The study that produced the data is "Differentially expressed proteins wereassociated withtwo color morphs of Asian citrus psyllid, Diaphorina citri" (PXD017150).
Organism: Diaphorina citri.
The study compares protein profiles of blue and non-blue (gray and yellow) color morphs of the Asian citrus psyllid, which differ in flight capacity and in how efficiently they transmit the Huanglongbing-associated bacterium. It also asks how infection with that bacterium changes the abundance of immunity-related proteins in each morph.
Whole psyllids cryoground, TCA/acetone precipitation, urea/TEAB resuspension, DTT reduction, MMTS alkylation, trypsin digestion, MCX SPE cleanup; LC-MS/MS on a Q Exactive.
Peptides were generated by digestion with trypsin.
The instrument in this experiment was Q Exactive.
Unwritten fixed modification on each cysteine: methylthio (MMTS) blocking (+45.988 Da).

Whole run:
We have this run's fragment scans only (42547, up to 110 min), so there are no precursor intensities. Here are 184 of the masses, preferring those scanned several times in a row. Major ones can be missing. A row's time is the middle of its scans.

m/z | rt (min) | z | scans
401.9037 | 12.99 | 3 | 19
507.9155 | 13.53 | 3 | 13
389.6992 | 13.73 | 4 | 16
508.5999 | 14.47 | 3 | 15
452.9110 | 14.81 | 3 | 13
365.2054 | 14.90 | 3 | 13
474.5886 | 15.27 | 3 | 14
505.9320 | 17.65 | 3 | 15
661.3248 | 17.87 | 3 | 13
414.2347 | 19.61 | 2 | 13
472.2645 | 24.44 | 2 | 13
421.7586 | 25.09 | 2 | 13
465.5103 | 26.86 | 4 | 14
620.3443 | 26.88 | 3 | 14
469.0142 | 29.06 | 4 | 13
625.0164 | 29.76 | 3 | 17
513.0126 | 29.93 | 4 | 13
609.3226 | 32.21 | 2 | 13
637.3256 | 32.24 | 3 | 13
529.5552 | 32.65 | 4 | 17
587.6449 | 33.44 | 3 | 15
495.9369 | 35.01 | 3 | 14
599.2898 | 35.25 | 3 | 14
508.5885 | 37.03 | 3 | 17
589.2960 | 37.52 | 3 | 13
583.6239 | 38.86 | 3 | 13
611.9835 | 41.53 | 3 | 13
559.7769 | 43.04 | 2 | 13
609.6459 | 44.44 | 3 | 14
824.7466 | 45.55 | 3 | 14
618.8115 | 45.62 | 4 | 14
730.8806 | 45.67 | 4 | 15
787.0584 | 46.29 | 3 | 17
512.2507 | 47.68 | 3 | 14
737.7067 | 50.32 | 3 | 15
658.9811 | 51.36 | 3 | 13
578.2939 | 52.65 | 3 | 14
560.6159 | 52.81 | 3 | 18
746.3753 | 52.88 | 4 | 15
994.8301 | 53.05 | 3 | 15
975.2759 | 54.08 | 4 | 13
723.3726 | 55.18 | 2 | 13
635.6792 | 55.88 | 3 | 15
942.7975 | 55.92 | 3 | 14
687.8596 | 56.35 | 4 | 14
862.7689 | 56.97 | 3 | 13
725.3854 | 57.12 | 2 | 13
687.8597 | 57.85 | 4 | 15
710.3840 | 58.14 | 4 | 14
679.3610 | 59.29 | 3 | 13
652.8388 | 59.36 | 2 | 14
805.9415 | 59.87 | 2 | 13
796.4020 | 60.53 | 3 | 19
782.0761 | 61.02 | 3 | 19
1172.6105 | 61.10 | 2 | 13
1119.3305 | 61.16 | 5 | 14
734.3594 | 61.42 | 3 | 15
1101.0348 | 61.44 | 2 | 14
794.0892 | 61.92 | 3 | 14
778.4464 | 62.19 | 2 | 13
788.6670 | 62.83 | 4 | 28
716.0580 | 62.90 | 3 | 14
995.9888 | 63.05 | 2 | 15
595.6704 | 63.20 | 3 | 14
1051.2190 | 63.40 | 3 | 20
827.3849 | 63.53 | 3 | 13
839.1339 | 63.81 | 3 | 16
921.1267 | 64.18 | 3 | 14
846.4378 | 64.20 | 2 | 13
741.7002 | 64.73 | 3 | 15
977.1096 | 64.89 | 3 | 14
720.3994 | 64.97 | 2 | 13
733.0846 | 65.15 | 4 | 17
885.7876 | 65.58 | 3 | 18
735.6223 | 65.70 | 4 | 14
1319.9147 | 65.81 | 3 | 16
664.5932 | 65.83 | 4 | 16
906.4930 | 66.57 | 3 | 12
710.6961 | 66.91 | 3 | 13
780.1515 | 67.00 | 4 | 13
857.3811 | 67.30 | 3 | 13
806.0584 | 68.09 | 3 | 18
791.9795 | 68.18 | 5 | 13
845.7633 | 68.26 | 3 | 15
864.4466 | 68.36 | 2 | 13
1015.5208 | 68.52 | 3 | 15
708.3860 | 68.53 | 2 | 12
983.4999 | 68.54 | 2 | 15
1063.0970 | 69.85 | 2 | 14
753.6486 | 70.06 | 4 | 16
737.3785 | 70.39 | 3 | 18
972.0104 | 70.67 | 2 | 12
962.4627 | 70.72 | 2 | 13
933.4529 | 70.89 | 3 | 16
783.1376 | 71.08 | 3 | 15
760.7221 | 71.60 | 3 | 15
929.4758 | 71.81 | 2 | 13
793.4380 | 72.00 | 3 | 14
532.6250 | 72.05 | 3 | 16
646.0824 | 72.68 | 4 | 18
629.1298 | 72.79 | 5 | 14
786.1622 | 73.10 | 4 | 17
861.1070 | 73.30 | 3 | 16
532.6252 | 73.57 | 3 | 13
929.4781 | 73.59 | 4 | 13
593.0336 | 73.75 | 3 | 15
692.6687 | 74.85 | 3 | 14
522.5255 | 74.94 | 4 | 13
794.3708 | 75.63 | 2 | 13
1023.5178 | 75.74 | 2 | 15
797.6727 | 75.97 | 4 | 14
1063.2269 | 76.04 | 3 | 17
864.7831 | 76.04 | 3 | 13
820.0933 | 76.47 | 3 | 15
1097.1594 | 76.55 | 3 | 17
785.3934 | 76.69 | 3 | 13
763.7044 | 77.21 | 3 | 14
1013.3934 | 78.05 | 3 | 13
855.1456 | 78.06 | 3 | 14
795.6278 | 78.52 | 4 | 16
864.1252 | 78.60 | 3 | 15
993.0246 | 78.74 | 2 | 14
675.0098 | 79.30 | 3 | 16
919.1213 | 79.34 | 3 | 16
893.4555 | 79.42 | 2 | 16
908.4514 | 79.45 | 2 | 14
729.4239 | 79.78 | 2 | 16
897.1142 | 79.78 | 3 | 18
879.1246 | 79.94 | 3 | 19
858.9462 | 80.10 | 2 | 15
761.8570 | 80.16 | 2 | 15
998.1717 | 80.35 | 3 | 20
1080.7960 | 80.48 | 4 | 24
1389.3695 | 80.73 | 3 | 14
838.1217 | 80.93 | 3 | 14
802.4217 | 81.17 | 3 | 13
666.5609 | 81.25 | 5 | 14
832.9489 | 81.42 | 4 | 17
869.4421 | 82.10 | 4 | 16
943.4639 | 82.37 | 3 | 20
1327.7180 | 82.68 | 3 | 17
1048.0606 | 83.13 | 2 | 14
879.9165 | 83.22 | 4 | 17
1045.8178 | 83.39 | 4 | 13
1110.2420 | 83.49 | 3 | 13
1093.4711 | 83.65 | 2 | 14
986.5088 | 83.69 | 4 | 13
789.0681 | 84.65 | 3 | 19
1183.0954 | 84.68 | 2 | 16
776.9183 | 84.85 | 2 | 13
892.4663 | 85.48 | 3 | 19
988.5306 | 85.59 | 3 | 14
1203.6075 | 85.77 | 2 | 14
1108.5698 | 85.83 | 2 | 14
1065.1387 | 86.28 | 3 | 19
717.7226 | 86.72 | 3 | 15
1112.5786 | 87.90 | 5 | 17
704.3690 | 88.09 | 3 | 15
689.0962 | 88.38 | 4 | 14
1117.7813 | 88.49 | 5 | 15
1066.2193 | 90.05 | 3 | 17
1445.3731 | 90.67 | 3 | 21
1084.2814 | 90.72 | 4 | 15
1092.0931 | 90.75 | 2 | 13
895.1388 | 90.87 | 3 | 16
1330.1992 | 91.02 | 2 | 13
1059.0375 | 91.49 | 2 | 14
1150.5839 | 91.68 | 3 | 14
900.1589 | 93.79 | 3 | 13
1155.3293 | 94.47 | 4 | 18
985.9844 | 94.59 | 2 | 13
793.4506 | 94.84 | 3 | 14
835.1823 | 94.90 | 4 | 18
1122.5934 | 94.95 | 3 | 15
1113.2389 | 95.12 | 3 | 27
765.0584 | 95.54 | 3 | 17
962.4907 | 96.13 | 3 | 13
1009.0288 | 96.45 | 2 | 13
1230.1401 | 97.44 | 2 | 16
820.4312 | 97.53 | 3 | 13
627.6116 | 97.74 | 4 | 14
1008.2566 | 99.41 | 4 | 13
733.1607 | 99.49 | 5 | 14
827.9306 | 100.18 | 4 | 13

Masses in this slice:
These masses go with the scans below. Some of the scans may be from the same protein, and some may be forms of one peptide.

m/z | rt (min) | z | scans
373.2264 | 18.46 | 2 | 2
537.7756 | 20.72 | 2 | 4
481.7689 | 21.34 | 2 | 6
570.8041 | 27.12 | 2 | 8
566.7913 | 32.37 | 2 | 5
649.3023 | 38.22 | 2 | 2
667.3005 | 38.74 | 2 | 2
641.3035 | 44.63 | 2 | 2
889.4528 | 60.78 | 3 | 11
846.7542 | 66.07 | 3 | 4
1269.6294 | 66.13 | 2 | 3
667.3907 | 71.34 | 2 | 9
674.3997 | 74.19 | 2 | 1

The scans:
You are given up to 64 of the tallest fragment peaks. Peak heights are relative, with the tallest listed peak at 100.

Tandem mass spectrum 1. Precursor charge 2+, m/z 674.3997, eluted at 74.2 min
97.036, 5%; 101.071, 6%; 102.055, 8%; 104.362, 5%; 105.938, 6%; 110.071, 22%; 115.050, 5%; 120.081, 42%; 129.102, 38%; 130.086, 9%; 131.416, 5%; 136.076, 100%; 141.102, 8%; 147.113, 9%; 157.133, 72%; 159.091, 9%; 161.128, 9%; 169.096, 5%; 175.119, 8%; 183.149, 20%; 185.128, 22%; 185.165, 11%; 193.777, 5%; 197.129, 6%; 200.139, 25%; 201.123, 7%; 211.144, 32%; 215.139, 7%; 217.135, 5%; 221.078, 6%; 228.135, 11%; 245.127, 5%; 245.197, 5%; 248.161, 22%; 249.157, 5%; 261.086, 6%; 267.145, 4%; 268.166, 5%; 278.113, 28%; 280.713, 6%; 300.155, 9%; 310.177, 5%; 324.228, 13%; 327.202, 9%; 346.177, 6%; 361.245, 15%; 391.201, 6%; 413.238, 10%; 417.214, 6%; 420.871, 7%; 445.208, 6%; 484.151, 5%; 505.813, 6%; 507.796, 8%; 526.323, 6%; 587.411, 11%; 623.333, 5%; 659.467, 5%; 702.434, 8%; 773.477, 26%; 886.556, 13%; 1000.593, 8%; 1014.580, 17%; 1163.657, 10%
Ions assigned: none
Proposed peptides: none found

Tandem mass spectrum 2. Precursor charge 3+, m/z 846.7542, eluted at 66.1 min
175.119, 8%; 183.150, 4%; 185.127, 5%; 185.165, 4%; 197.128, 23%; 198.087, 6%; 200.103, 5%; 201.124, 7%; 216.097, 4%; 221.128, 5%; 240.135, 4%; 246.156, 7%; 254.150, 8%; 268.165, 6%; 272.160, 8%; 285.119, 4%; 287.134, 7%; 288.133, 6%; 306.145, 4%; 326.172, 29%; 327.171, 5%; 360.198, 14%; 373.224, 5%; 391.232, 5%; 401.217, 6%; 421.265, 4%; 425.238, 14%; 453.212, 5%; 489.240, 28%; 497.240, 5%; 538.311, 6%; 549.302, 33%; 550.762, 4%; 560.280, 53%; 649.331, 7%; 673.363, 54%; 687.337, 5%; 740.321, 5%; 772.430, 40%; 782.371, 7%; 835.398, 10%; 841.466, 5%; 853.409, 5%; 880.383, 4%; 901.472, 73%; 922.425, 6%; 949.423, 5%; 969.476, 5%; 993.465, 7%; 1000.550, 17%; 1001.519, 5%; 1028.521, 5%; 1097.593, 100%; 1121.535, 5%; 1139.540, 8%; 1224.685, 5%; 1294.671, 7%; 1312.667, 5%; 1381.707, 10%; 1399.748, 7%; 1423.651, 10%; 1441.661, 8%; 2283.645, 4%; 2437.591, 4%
Ions assigned: 175.119 y1 +R, 246.156 y2 +A, 360.198 y3 +N, 489.240 y4 +E, 560.280 y5 +A, 673.363 y6 +L, 772.430 y7 +V, 901.472 y8 +E, 1097.593 y10 +PV, 549.302 y10++, 272.160 b3 +IGT, 782.371 b7, 853.409 b8 +A, 1139.540 b11 +SAQ, 1441.661 b15, 1294.671 y13-H2O, 1381.707 y14-H2O, 254.150 b3-H2O, 401.217 b4-H2O, 649.331 b6-H2O, 835.398 b8-H2O, 922.425 b9-H2O, 993.465 b10-H2O, 1423.651 b15-H2O, 185.127 internal LA, 197.128 internal PV, 198.087 internal QS-H2O, 200.103 internal AQ, 216.097 internal QS, 287.134 internal SAQ, 288.133 internal GTF-H2O, 306.145 internal GTF, 326.172 internal PVE, 425.238 internal PVEV, 453.212 internal GTFF, 497.240 internal TFFT
Proposed peptides:
1) IGTFFTDASAQSGGTPVEVLAENAR (confident, 99%)
From: Delta-1-pyrroline-5-carboxylate synthase (LOC103511889, A0A3Q0J2Y8)

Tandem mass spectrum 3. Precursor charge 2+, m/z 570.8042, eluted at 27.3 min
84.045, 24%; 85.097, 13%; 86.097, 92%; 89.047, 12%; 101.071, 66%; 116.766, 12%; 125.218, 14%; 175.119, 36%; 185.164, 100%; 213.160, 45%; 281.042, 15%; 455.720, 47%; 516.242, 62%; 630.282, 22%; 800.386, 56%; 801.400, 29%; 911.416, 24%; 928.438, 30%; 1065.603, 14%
Ions assigned: 175.119 y1 +R, 516.242 y4 +PED, 630.282 y5 +N, 800.386 y7 +GL, 928.438 y8 +Q, 213.160 b2 +VL, 911.416 y8-NH3, 455.720 y8-H2O++, 185.164 a2, 84.045 imm(E-H2O), 86.097 imm(L/I), 101.071 imm(Q)
Proposed peptides:
1) VLQGLNPEDR (confident, 99%)
From: Delta-1-pyrroline-5-carboxylate synthase (LOC103511889, A0A3Q0J2Y8)

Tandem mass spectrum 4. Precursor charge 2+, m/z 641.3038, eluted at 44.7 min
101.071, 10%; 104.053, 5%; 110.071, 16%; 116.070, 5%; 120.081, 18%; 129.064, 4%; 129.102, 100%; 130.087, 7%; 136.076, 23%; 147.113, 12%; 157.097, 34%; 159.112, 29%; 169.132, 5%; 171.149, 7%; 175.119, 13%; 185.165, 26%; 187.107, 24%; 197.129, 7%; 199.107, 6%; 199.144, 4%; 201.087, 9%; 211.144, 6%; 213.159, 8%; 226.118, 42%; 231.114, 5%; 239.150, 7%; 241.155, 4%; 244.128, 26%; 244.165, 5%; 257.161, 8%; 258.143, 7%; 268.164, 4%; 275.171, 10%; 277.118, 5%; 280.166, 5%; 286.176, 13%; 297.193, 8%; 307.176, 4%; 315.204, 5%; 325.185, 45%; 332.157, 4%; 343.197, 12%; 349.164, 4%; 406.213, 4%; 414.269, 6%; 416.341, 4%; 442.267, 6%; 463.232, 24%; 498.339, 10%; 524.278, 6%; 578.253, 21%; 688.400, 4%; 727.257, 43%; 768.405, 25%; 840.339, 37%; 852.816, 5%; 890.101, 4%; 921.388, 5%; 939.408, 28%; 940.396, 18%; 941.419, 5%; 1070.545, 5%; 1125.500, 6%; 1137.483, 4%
Ions assigned: 147.113 y1 +K, 275.171 y2 +Q, 406.213 y3 +M, 463.232 y4 +G, 578.253 y5 +N[Deamidated], 727.257 y6 +C, 840.339 y7 +I, 939.408 y8 +V, 1125.500 y10 +SV, 157.097 b2 +GV, 244.128 b3 +S, 343.197 b4 +V, 442.267 b5 +V, 130.087 y1-NH3, 257.161 y2-H2O, 258.143 y2-NH3, 226.118 b3-H2O, 325.185 b4-H2O, 129.102 a2, 315.204 a4, 414.269 a5, 159.112 internal VS-CO, 171.149 internal VV-CO, 185.165 internal VI-CO, 187.107 internal VS, 199.144 internal VV, 213.159 internal VI, 268.164 internal VSV-H2O, 286.176 internal VSV, 101.071 imm(Q), 104.053 imm(M)
Proposed peptides:
1) GVSVVICN[Deamidated]GMQK (confident, 99%)
From: Delta-1-pyrroline-5-carboxylate synthase (LOC103511889, A0A3Q0J2Y8)

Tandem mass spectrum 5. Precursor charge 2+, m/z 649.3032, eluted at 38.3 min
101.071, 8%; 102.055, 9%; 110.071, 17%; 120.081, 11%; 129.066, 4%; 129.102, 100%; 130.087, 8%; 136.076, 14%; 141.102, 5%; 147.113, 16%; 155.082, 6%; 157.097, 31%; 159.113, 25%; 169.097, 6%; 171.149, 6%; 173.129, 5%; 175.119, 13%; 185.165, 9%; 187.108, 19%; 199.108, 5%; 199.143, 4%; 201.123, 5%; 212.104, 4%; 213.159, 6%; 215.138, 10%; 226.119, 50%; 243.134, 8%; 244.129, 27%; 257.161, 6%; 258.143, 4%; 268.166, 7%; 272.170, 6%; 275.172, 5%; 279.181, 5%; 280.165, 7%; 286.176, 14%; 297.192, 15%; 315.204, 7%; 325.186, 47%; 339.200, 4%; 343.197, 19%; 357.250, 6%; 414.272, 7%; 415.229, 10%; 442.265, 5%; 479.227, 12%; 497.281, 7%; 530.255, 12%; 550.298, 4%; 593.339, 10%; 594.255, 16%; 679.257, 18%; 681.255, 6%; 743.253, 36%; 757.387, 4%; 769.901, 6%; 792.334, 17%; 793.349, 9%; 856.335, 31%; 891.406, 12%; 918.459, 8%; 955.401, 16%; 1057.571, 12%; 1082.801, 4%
Compared with scan 4, this peptide measures about 16.00 Da heavier. The peaks in common include scan 4's b2, b3, b4, b5, y1 and y2. Shifted by that mass: scan 4's y4 to 479.227, y5 to 594.255, y6 to 743.253, y7 to 856.335, y8 to 955.401.
Ions assigned: 147.113 y1 +K, 275.172 y2 +Q, 479.227 y4 +GM[Oxidation], 594.255 y5 +N[Deamidated], 743.253 y6 +C, 856.335 y7 +I, 955.401 y8 +V, 157.097 b2 +GV, 244.129 b3 +S, 343.197 b4 +V, 442.265 b5 +V, 130.087 y1-NH3, 257.161 y2-H2O, 258.143 y2-NH3, 415.229 y4-CH4SO, 530.255 y5-CH4SO, 679.257 y6-CH4SO, 792.334 y7-CH4SO, 891.406 y8-CH4SO, 226.119 b3-H2O, 325.186 b4-H2O, 129.102 a2, 315.204 a4, 414.272 a5, 159.113 internal VS-CO, 169.097 internal VS-H2O, 171.149 internal VV-CO, 185.165 internal VI-CO, 187.108 internal VS, 199.143 internal VV, 213.159 internal VI, 268.166 internal VSV-H2O, 286.176 internal VSV, 101.071 imm(Q)
Proposed peptides:
1) GVSVVICN[Deamidated]GM[Oxidation]QK (confident, 99%)
From: Delta-1-pyrroline-5-carboxylate synthase (LOC103511889, A0A3Q0J2Y8)

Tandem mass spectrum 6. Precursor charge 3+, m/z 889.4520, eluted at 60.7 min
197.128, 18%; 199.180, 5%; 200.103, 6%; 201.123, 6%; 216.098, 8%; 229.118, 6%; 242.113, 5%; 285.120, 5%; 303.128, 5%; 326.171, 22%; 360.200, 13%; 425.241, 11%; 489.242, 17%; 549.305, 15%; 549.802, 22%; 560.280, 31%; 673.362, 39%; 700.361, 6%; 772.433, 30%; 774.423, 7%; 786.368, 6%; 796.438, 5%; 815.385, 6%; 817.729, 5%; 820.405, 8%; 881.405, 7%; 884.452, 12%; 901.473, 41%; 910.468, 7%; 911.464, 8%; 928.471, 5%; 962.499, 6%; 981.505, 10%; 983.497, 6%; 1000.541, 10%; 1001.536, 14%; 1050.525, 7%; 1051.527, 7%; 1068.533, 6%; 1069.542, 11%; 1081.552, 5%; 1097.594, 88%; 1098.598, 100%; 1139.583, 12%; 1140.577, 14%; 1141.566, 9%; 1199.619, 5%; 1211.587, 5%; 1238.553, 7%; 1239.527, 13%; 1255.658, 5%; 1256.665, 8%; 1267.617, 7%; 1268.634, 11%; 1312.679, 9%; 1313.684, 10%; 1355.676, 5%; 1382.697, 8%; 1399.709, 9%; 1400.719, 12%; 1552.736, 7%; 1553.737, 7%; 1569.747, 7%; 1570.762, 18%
Against scan 2, this peptide measures about 128.09 Da heavier. The peaks in common include that scan's y3, y4, y5, y6, y7, y8, y10 and y10++. Moved by the same mass: that scan's b7 to 910.468 (b8 here), b8 to 981.505 (b9 here), b11 to 1267.617 (b12 here), b15 to 1569.747 (b16 here).
Ions assigned: 360.200 y3 +NAR, 489.242 y4 +E, 560.280 y5 +A, 673.362 y6 +L, 772.433 y7 +V, 901.473 y8 +E, 1000.541 y9 +V, 1097.594 y10 +P, 549.305 y10++, 1255.658 y12 +GT, 1312.679 y13 +G, 1399.709 y14 +S, 700.361 y14++, 910.468 b8, 981.505 b9 +A, 1068.533 b10 +S, 1139.583 b11 +A, 1267.617 b12 +Q, 1569.747 b16, 884.452 y8-NH3, 983.497 y9-NH3, 1382.697 y14-NH3, 1050.525 b10-H2O, 1051.527 b10-NH3, 1552.736 b16-NH3, 197.128 internal PV, 200.103 internal AQ, 201.123 internal VE-CO, 216.098 internal QS, 229.118 internal VE, 303.128 internal SGGT, 326.171 internal PVE, 425.241 internal PVEV, 911.464 b8 isotope, 1098.598 y10 isotope, 1140.577 b11 isotope, 1313.684 y13 isotope, 1400.719 y14 isotope, 1553.737 b16-NH3 isotope
Proposed peptides:
1) KIGTFFTDASAQSGGTPVEVLAENAR (confident, 99%)
From: Delta-1-pyrroline-5-carboxylate synthase (LOC103511889, A0A3Q0J2Y8)

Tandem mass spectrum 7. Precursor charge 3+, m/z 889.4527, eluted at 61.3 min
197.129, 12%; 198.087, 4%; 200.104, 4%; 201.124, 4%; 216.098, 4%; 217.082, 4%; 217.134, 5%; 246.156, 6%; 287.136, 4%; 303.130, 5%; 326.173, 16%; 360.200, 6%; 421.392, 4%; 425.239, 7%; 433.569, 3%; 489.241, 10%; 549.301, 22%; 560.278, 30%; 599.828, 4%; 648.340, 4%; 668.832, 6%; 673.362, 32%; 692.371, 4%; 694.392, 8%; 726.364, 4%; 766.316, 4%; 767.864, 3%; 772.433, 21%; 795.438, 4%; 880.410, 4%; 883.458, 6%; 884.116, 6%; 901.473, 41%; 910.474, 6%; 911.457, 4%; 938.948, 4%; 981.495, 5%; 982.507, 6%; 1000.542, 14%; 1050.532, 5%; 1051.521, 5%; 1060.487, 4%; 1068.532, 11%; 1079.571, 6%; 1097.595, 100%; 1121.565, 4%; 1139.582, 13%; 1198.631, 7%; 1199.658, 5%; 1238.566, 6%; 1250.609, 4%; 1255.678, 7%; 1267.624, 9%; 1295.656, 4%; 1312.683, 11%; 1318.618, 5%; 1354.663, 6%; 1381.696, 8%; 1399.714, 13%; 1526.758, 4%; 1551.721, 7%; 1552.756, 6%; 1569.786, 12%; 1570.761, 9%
The same precursor as scan 6. Recurring here: that scan's y7, y8, y9, y10, y10++, y12, y13 and y14.
Ions assigned: 246.156 y2 +AR, 360.200 y3 +N, 489.241 y4 +E, 560.278 y5 +A, 673.362 y6 +L, 772.433 y7 +V, 901.473 y8 +E, 1000.542 y9 +V, 1097.595 y10 +P, 549.301 y10++, 1198.631 y11 +T, 599.828 y11++, 1255.678 y12 +G, 1312.683 y13 +G, 1399.714 y14 +S, 694.392 b6, 795.438 b7 +T, 910.474 b8 +D, 981.495 b9 +A, 1068.532 b10 +S, 1139.582 b11 +A, 1267.624 b12 +Q, 1354.663 b13 +S, 1079.571 y10-H2O, 1295.656 y13-NH3, 648.340 y13-NH3++, 1381.696 y14-H2O, 1050.532 b10-H2O, 1051.521 b10-NH3, 1121.565 b11-H2O, 1250.609 b12-NH3, 668.832 b13-H2O++, 938.948 b19-H2O++, 197.129 internal PV, 198.087 internal QS-H2O, 200.104 internal AQ, 216.098 internal QS, 217.082 internal TD, 287.136 internal SAQ, 303.130 internal SGGT, 326.173 internal PVE, 425.239 internal PVEV
Proposed peptides:
1) KIGTFFTDASAQSGGTPVEVLAENAR (confident, 99%)
From: Delta-1-pyrroline-5-carboxylate synthase (LOC103511889, A0A3Q0J2Y8)

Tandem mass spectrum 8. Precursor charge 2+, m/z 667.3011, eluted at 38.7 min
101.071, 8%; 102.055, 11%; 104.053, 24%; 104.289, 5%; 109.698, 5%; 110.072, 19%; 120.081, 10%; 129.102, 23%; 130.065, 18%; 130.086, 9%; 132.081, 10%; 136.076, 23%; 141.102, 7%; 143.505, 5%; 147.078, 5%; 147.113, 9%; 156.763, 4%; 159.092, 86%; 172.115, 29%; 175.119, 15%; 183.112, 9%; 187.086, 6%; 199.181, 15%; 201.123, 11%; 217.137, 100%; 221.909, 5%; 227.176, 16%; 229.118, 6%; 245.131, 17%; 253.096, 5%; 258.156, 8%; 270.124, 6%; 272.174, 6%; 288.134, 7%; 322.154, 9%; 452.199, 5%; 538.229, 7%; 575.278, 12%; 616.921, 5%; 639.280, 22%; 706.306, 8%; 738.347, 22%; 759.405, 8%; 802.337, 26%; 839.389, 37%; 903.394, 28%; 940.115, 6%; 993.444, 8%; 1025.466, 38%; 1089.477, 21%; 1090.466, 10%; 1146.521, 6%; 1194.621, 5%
Ions assigned: 175.119 y1 +R, 322.154 y2 +M[Oxidation], 538.229 y4 +SE, 639.280 y5 +T, 802.337 y6 +Y, 903.394 y7 +T, 452.199 y7++, 1089.477 y8 +W, 245.131 b2 +MI, 258.156 y2-CH4SO, 575.278 y5-CH4SO, 738.347 y6-CH4SO, 839.389 y7-CH4SO, 1025.466 y8-CH4SO, 217.137 a2, 270.124 internal WT-H2O, 288.134 internal WT, 102.055 imm(E), 104.053 imm(M), 136.076 imm(Y), 159.092 imm(W)
Proposed peptides:
1) MIWTYTSEM[Oxidation]R (confident, 99%)
From: Delta-1-pyrroline-5-carboxylate synthase (LOC103511889, A0A3Q0J2Y8)

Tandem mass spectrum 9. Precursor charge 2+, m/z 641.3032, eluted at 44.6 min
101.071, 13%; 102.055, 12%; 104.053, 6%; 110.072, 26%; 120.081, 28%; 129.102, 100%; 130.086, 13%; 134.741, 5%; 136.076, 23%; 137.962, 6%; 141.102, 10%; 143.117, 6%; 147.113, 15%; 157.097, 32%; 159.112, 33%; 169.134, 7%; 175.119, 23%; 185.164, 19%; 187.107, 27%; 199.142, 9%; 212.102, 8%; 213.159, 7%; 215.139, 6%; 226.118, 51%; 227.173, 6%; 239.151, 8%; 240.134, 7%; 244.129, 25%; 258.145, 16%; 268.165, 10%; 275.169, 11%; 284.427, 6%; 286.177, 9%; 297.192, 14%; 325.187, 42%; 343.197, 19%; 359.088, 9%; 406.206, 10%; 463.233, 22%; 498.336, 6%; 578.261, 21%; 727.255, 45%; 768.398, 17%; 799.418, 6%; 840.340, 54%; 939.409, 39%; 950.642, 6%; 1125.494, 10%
The same precursor as scan 4 and at about the same time. The peaks in common include scan 4's b4, y1, y2, y4, y5, y6, y7 and y8.
Ions assigned: 147.113 y1 +K, 275.169 y2 +Q, 463.233 y4 +GM, 578.261 y5 +N[Deamidated], 727.255 y6 +C, 840.340 y7 +I, 939.409 y8 +V, 157.097 b2 +GV, 244.129 b3 +S, 343.197 b4 +V, 130.086 y1-NH3, 258.145 y2-NH3, 226.118 b3-H2O, 325.187 b4-H2O, 129.102 a2, 159.112 internal VS-CO, 185.164 internal VI-CO, 187.107 internal VS, 199.142 internal VV, 213.159 internal VI, 268.165 internal VSV-H2O, 286.177 internal VSV, 101.071 imm(Q), 104.053 imm(M)
Proposed peptides:
1) GVSVVICN[Deamidated]GMQK (confident, 99%)
From: Delta-1-pyrroline-5-carboxylate synthase (LOC103511889, A0A3Q0J2Y8)

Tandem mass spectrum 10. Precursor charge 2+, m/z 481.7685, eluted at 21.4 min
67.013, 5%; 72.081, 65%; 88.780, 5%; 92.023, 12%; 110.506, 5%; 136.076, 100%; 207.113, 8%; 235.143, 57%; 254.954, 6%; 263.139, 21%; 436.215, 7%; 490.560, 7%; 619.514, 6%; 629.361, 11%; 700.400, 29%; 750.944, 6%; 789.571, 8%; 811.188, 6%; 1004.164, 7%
Ions assigned: 629.361 y6, 700.400 y7 +A, 263.139 b2 +VY, 235.143 a2, 72.081 imm(V), 136.076 imm(Y)
Proposed peptides:
1) VYAGPNLTK (probable, 90%)
From: Delta-1-pyrroline-5-carboxylate synthase (LOC103511889, A0A3Q0J2Y8)

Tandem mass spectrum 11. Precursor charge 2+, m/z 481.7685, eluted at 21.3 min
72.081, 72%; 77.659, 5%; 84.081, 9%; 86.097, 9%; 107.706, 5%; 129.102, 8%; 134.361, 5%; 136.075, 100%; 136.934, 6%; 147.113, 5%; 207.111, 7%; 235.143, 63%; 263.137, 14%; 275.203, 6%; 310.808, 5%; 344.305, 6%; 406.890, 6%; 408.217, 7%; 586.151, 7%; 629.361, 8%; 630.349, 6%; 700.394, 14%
Same precursor as scan 10 and at about the same time. The peaks in common include that scan's b2, y6 and y7.
Ions assigned: 147.113 y1 +K, 629.361 y6, 700.394 y7 +A, 263.137 b2 +VY, 129.102 y1-H2O, 235.143 a2, 72.081 imm(V), 84.081 imm(K-NH3), 86.097 imm(L/I), 136.075 imm(Y)
Proposed peptides:
1) VYAGPNLTK (probable, 90%)
From: Delta-1-pyrroline-5-carboxylate synthase (LOC103511889, A0A3Q0J2Y8)

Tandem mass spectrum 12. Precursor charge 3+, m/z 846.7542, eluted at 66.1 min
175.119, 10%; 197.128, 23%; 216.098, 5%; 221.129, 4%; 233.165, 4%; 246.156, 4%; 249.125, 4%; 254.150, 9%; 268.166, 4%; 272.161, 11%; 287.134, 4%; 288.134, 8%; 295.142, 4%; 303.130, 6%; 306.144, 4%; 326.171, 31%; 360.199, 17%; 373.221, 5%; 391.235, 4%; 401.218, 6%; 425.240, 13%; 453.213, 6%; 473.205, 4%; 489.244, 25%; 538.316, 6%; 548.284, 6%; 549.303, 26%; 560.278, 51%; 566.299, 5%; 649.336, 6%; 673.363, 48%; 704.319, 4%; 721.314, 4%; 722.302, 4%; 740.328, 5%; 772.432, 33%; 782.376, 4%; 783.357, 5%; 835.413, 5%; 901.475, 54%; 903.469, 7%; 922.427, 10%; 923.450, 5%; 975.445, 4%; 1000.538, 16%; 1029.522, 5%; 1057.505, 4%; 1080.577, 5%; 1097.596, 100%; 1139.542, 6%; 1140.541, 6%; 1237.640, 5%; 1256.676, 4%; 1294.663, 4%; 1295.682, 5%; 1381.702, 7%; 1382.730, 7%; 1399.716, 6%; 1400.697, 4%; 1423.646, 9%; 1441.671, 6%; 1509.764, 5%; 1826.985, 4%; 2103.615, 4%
The same precursor as scan 2 and at about the same time. Recurring here: that scan's y3, y4, y5, y6, y7, y8, y10 and y10++.
Ions assigned: 175.119 y1 +R, 246.156 y2 +A, 360.199 y3 +N, 489.244 y4 +E, 560.278 y5 +A, 673.363 y6 +L, 772.432 y7 +V, 901.475 y8 +E, 1000.538 y9 +V, 1097.596 y10 +P, 549.303 y10++, 1399.716 y14, 272.161 b3 +IGT, 566.299 b5 +FF, 782.376 b7 +TD, 1139.542 b11, 1441.671 b15, 1080.577 y10-NH3, 1237.640 y12-H2O, 1294.663 y13-H2O, 1381.702 y14-H2O, 1509.764 y15-H2O, 254.150 b3-H2O, 401.218 b4-H2O, 548.284 b5-H2O, 649.336 b6-H2O, 922.427 b9-H2O, 1423.646 b15-H2O, 197.128 internal PV, 216.098 internal QS, 221.129 internal TF-CO, 249.125 internal TF, 287.134 internal SAQ, 288.134 internal GTF-H2O, 295.142 internal FF, 303.130 internal SGGT, 306.144 internal GTF, 326.171 internal PVE, 425.240 internal PVEV, 453.213 internal GTFF, 1140.541 b11 isotope
Proposed peptides:
1) IGTFFTDASAQSGGTPVEVLAENAR (confident, 99%)
From: Delta-1-pyrroline-5-carboxylate synthase (LOC103511889, A0A3Q0J2Y8)

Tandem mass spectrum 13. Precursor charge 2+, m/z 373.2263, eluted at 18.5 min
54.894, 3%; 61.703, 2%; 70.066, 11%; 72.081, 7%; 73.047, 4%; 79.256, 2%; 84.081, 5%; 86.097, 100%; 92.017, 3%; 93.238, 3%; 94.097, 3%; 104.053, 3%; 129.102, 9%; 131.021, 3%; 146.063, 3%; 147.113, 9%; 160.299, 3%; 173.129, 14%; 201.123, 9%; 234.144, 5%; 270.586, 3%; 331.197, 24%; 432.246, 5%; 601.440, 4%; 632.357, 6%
Ions assigned: 147.113 y1 +K, 234.144 y2 +S, 331.197 y3 +P, 432.246 y4 +T, 632.357 y6 +SL, 201.123 b2 +LS, 129.102 y1-H2O, 173.129 a2, 70.066 imm(P), 84.081 imm(K-NH3), 86.097 imm(L/I)
Proposed peptides:
1) LSLTPSK (probable, 95%)
From: Delta-1-pyrroline-5-carboxylate synthase (LOC103511889, A0A3Q0J2Y8)

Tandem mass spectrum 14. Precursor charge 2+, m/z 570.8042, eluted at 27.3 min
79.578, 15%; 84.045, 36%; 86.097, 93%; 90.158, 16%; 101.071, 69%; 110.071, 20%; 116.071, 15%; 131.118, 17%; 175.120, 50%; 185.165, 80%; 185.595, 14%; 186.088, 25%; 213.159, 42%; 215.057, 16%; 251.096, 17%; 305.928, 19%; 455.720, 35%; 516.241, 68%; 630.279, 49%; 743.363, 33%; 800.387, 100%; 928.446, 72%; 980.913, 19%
The same precursor as scan 3 and at about the same time. The peaks in common include scan 3's b2, y1, y4, y5, y7 and y8.
Ions assigned: 175.120 y1 +R, 516.241 y4 +PED, 630.279 y5 +N, 743.363 y6 +L, 800.387 y7 +G, 928.446 y8 +Q, 213.159 b2 +VL, 455.720 y8-H2O++, 185.165 a2, 186.088 internal QG, 84.045 imm(E-H2O), 86.097 imm(L/I), 101.071 imm(Q)
Proposed peptides:
1) VLQGLNPEDR (confident, 99%)
From: Delta-1-pyrroline-5-carboxylate synthase (LOC103511889, A0A3Q0J2Y8)

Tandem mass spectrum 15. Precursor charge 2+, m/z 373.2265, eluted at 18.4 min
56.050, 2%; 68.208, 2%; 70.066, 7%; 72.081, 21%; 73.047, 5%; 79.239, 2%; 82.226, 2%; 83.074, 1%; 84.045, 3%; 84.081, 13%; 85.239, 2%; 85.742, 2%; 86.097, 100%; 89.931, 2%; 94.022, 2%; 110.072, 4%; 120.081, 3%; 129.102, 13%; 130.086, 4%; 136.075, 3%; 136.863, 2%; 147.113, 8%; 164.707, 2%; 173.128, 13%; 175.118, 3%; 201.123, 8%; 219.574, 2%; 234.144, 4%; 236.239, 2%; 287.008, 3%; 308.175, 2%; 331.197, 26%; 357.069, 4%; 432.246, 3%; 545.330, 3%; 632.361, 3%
The same precursor as scan 13 and at about the same time. Shared peaks include that scan's b2, y1, y2, y3, y4 and y6.
Ions assigned: 147.113 y1 +K, 234.144 y2 +S, 331.197 y3 +P, 432.246 y4 +T, 545.330 y5 +L, 632.361 y6 +S, 201.123 b2 +LS, 129.102 y1-H2O, 130.086 y1-NH3, 173.128 a2, 70.066 imm(P), 84.081 imm(K-NH3), 86.097 imm(L/I)
Proposed peptides:
1) LSLTPSK (probable, 95%)
From: Delta-1-pyrroline-5-carboxylate synthase (LOC103511889, A0A3Q0J2Y8)

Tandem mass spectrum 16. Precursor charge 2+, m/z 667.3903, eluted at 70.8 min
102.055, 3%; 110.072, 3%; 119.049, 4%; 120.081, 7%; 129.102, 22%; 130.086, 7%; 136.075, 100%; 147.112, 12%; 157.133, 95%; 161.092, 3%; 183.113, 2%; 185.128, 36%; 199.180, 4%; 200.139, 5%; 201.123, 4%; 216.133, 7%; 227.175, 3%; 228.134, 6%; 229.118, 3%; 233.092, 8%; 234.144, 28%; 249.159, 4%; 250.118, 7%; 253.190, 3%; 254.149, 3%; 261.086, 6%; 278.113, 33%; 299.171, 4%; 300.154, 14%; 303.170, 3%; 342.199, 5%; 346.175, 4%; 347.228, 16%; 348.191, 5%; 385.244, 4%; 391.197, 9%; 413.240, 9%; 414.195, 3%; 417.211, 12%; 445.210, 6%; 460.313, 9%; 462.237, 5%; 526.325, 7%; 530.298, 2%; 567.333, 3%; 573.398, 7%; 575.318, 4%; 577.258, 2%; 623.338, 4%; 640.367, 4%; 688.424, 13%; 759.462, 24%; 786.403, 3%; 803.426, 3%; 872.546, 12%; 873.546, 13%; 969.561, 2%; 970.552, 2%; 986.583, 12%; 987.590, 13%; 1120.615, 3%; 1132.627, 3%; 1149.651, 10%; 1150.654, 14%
Ions assigned: 147.112 y1 +K, 234.144 y2 +S, 347.228 y3 +I, 460.313 y4 +L, 573.398 y5 +L, 688.424 y6 +D, 759.462 y7 +A, 872.546 y8 +L, 986.583 y9 +N, 1149.651 y10 +Y, 185.128 b2 +AI, 348.191 b3 +Y, 462.237 b4 +N, 575.318 b5 +L, 129.102 y1-H2O, 130.086 y1-NH3, 216.133 y2-H2O, 969.561 y9-NH3, 1132.627 y10-NH3, 445.210 b4-NH3, 157.133 a2, 183.113 internal IS-H2O, 199.180 internal LL-CO, 200.139 internal NL-CO, 201.123 internal IS, 227.175 internal LL, 228.134 internal NL, 229.118 internal DL, 250.118 internal YN-CO, 278.113 internal YN, 299.171 internal NLA, 300.154 internal LAD, 342.199 internal DLL, 391.197 internal IYN, 413.240 internal LADL, 414.195 internal NLAD, 136.075 imm(Y), 873.546 y8 isotope, 987.590 y9 isotope, 1150.654 y10 isotope
Proposed peptides:
1) AIYNLADLLISK (confident, 99%)
From: Delta-1-pyrroline-5-carboxylate synthase (LOC103511889, A0A3Q0J2Y8)

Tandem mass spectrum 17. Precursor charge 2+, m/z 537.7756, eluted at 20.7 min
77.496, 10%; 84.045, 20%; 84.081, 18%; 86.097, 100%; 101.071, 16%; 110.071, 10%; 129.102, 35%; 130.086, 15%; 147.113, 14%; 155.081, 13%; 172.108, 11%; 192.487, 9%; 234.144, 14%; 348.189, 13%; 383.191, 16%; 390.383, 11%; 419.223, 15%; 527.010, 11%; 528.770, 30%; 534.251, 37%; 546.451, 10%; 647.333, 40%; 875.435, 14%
Ions assigned: 147.113 y1 +K, 234.144 y2 +S, 348.189 y3 +N, 419.223 y4 +A, 534.251 y5 +D, 647.333 y6 +L, 875.435 y8 +DL, 129.102 y1-H2O, 130.086 y1-NH3, 101.071 a1, 172.108 a2, 528.770 p-H2O++, 84.045 imm(Q-NH3), 84.081 imm(K-NH3), 86.097 imm(L/I)
Proposed peptides:
1) QADLLDANSK (confident, 99%)
From: Delta-1-pyrroline-5-carboxylate synthase (LOC103511889, A0A3Q0J2Y8)

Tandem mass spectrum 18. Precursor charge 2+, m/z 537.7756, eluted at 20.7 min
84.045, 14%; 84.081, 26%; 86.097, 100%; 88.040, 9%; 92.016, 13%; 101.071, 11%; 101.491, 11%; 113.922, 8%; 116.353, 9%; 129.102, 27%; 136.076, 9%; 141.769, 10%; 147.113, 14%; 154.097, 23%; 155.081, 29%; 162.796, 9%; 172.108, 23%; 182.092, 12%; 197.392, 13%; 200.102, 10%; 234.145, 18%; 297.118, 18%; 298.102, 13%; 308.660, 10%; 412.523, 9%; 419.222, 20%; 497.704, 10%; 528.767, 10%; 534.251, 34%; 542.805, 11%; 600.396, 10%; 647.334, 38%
The same precursor as scan 17 and at about the same time. The peaks in common include scan 17's y1, y2, y4, y5 and y6.
Ions assigned: 147.113 y1 +K, 234.145 y2 +S, 419.222 y4 +AN, 534.251 y5 +D, 647.334 y6 +L, 200.102 b2 +QA, 129.102 y1-H2O, 182.092 b2-H2O, 297.118 b3-H2O, 298.102 b3-NH3, 101.071 a1, 172.108 a2, 528.767 p-H2O++, 84.045 imm(Q-NH3), 84.081 imm(K-NH3), 86.097 imm(L/I), 88.040 imm(D)
Proposed peptides:
1) QADLLDANSK (confident, 99%)
From: Delta-1-pyrroline-5-carboxylate synthase (LOC103511889, A0A3Q0J2Y8)

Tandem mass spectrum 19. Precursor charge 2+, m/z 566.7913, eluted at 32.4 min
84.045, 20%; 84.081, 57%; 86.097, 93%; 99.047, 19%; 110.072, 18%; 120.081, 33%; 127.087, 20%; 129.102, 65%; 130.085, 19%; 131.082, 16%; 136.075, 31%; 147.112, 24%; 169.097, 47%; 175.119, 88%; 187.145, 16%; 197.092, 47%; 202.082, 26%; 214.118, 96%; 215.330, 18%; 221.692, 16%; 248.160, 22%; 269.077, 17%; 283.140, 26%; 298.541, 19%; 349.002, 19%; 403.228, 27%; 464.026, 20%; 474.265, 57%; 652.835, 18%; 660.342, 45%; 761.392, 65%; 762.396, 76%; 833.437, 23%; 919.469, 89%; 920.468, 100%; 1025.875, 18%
Ions assigned: 175.119 y1 +R, 403.228 y3 +LD, 474.265 y4 +A, 660.342 y5 +W, 761.392 y6 +T, 919.469 y8 +SA, 214.118 b2 +VN, 197.092 b2-NH3, 283.140 b3-H2O, 202.082 internal NS, 86.097 imm(L/I), 920.468 y8 isotope
Proposed peptides:
1) VNSATWALDR (confident, 99%)
From: Delta-1-pyrroline-5-carboxylate synthase (LOC103511889, A0A3Q0J2Y8)

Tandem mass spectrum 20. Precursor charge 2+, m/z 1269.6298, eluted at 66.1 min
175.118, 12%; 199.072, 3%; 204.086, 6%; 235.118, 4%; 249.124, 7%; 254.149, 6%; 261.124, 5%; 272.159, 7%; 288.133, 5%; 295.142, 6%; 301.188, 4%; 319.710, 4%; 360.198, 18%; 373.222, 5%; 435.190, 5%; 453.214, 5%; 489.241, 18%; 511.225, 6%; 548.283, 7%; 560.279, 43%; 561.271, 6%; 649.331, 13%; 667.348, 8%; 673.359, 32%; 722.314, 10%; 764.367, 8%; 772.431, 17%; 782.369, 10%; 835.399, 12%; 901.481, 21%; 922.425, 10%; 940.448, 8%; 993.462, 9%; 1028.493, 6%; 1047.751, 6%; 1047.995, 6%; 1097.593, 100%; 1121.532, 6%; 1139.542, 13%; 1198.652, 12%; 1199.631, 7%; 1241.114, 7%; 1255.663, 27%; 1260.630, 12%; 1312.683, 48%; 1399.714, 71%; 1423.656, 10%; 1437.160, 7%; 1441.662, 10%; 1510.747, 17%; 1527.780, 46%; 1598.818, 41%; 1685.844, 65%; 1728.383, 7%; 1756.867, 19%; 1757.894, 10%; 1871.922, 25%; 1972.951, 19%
The same neutral mass as scan 2, at another charge and at about the same time. Shared peaks include scan 2's y1, y3, y4, y5, y6, y7, y8 and y10.
Ions assigned: 175.118 y1 +R, 360.198 y3 +NA, 489.241 y4 +E, 560.279 y5 +A, 673.359 y6 +L, 772.431 y7 +V, 901.481 y8 +E, 1097.593 y10 +PV, 1198.652 y11 +T, 1255.663 y12 +G, 1312.683 y13 +G, 1399.714 y14 +S, 1527.780 y15 +Q, 1598.818 y16 +A, 1685.844 y17 +S, 1756.867 y18 +A, 1871.922 y19 +D, 1972.951 y20 +T, 272.159 b3 +IGT, 667.348 b6 +FFT, 782.369 b7 +D, 940.448 b9 +AS, 1139.542 b11 +AQ, 1441.662 b15, 1510.747 y15-NH3, 254.149 b3-H2O, 548.283 b5-H2O, 649.331 b6-H2O, 764.367 b7-H2O, 835.399 b8-H2O, 922.425 b9-H2O, 993.462 b10-H2O, 1121.532 b11-H2O, 1423.656 b15-H2O, 1260.630 p-H2O++, 249.124 internal TF, 295.142 internal FF, 435.190 internal FTDA, 453.214 internal GTFF
Proposed peptides:
1) IGTFFTDASAQSGGTPVEVLAENAR (confident, 99%)
From: Delta-1-pyrroline-5-carboxylate synthase (LOC103511889, A0A3Q0J2Y8)

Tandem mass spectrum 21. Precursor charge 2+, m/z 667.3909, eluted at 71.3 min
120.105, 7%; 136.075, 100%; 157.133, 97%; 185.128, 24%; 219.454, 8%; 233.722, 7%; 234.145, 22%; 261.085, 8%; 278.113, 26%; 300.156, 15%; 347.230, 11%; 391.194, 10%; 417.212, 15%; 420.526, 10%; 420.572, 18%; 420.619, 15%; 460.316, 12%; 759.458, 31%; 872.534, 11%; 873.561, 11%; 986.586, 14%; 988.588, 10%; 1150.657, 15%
The same precursor as scan 16. Shared peaks include that scan's b2, y2, y3, y4, y7, y8 and y9.
Ions assigned: 234.145 y2 +SK, 347.230 y3 +I, 460.316 y4 +L, 759.458 y7 +ADL, 872.534 y8 +L, 986.586 y9 +N, 185.128 b2 +AI, 157.133 a2, 278.113 internal YN, 300.156 internal LAD, 136.075 imm(Y)
Proposed peptides:
1) AIYNLADLLISK (confident, 99%)
From: Delta-1-pyrroline-5-carboxylate synthase (LOC103511889, A0A3Q0J2Y8)

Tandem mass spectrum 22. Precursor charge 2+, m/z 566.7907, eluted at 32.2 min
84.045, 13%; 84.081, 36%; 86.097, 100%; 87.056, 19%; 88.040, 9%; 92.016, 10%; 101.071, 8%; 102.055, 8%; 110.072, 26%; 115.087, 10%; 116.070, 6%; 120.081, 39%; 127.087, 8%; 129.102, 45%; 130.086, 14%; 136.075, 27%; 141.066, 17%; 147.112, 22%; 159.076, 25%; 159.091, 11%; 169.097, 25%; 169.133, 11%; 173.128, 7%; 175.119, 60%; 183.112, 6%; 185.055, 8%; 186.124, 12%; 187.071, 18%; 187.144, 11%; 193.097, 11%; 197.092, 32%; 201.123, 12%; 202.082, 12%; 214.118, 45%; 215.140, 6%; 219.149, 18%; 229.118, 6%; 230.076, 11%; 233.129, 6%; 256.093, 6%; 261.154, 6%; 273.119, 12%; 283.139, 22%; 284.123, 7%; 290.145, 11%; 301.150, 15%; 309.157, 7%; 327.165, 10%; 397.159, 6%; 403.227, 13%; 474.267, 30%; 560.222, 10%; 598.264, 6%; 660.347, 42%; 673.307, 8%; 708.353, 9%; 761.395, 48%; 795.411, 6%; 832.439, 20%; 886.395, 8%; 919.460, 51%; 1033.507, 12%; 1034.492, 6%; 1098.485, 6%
The same precursor as scan 19 and at about the same time. Shared peaks include scan 19's b2, y1, y3, y4, y5, y6 and y8.
Ions assigned: 175.119 y1 +R, 290.145 y2 +D, 403.227 y3 +L, 474.267 y4 +A, 660.347 y5 +W, 761.395 y6 +T, 832.439 y7 +A, 919.460 y8 +S, 1033.507 y9 +N, 214.118 b2 +VN, 301.150 b3 +S, 273.119 y2-NH3, 197.092 b2-NH3, 283.139 b3-H2O, 284.123 b3-NH3, 186.124 a2, 141.066 internal SA-H2O, 159.076 internal SA, 201.123 internal LD-CO, 202.082 internal NS, 229.118 internal LD, 86.097 imm(L/I), 87.056 imm(N), 88.040 imm(D), 159.091 imm(W)
Proposed peptides:
1) VNSATWALDR (confident, 99%)
From: Delta-1-pyrroline-5-carboxylate synthase (LOC103511889, A0A3Q0J2Y8)

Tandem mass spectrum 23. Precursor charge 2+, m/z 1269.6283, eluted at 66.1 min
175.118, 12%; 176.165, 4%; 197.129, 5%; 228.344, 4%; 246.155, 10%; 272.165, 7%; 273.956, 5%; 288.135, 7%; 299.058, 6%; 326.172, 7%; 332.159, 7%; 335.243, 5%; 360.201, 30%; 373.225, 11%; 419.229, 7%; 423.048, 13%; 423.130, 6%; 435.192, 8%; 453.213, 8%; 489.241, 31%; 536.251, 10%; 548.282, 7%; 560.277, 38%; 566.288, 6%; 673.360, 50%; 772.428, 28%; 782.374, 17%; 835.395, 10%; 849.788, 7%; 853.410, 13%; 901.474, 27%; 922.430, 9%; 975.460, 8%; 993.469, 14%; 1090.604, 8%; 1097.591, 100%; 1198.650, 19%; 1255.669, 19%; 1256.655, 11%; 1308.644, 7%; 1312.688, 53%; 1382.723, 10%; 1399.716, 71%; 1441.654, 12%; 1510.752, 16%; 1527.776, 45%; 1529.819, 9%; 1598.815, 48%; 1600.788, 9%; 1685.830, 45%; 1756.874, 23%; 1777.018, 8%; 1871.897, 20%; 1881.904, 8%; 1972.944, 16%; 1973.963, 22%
Same neutral mass as scan 2, at another charge and at about the same time. The peaks in common include that scan's y2, y3, y4, y5, y6, y7, y8 and y10.
Ions assigned: 175.118 y1 +R, 246.155 y2 +A, 360.201 y3 +N, 489.241 y4 +E, 560.277 y5 +A, 673.360 y6 +L, 772.428 y7 +V, 901.474 y8 +E, 1097.591 y10 +PV, 1198.650 y11 +T, 1255.669 y12 +G, 1312.688 y13 +G, 1399.716 y14 +S, 1527.776 y15 +Q, 1598.815 y16 +A, 1685.830 y17 +S, 1756.874 y18 +A, 1871.897 y19 +D, 1972.944 y20 +T, 272.165 b3 +IGT, 419.229 b4 +F, 566.288 b5 +F, 782.374 b7 +TD, 853.410 b8 +A, 1441.654 b15, 1510.752 y15-NH3, 548.282 b5-H2O, 835.395 b8-H2O, 922.430 b9-H2O, 993.469 b10-H2O, 197.129 internal PV, 326.172 internal PVE, 453.213 internal GTFF, 1973.963 y20 isotope
Proposed peptides:
1) IGTFFTDASAQSGGTPVEVLAENAR (confident, 99%)
From: Delta-1-pyrroline-5-carboxylate synthase (LOC103511889, A0A3Q0J2Y8)

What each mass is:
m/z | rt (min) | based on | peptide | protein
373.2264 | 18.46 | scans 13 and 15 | LSLTPSK | Delta-1-pyrroline-5-carboxylate synthase (A0A3Q0J2Y8)
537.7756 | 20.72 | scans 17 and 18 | QADLLDANSK | Delta-1-pyrroline-5-carboxylate synthase (A0A3Q0J2Y8)
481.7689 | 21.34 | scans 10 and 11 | VYAGPNLTK | Delta-1-pyrroline-5-carboxylate synthase (A0A3Q0J2Y8)
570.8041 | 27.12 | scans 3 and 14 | VLQGLNPEDR | Delta-1-pyrroline-5-carboxylate synthase (A0A3Q0J2Y8)
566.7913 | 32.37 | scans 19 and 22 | VNSATWALDR | Delta-1-pyrroline-5-carboxylate synthase (A0A3Q0J2Y8)
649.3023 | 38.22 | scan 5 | GVSVVICN[Deamidated]GM[Oxidation]QK | Delta-1-pyrroline-5-carboxylate synthase (A0A3Q0J2Y8)
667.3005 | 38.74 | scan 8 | MIWTYTSEM[Oxidation]R | Delta-1-pyrroline-5-carboxylate synthase (A0A3Q0J2Y8)
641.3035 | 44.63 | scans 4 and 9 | GVSVVICN[Deamidated]GMQK | Delta-1-pyrroline-5-carboxylate synthase (A0A3Q0J2Y8)
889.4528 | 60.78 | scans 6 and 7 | KIGTFFTDASAQSGGTPVEVLAENAR | Delta-1-pyrroline-5-carboxylate synthase (A0A3Q0J2Y8)
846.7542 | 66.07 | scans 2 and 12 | IGTFFTDASAQSGGTPVEVLAENAR | Delta-1-pyrroline-5-carboxylate synthase (A0A3Q0J2Y8)
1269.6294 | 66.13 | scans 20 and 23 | IGTFFTDASAQSGGTPVEVLAENAR | Delta-1-pyrroline-5-carboxylate synthase (A0A3Q0J2Y8)
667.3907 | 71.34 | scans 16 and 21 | AIYNLADLLISK | Delta-1-pyrroline-5-carboxylate synthase (A0A3Q0J2Y8)
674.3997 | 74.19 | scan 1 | unknown | -

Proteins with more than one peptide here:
- Scans 2, 3, 4, 5, 6, 7, 8, 9, 10, 11, 12, 13, 14, 15, 16, 17, 18, 19, 20, 21, 22 and 23: 10 peptides of Delta-1-pyrroline-5-carboxylate synthase (LOC103511889, A0A3Q0J2Y8). These scans cover residues 340-349, 369-390, 401-426, 431-440, 496-517, 535-541 and 592-600 of its 738 residues.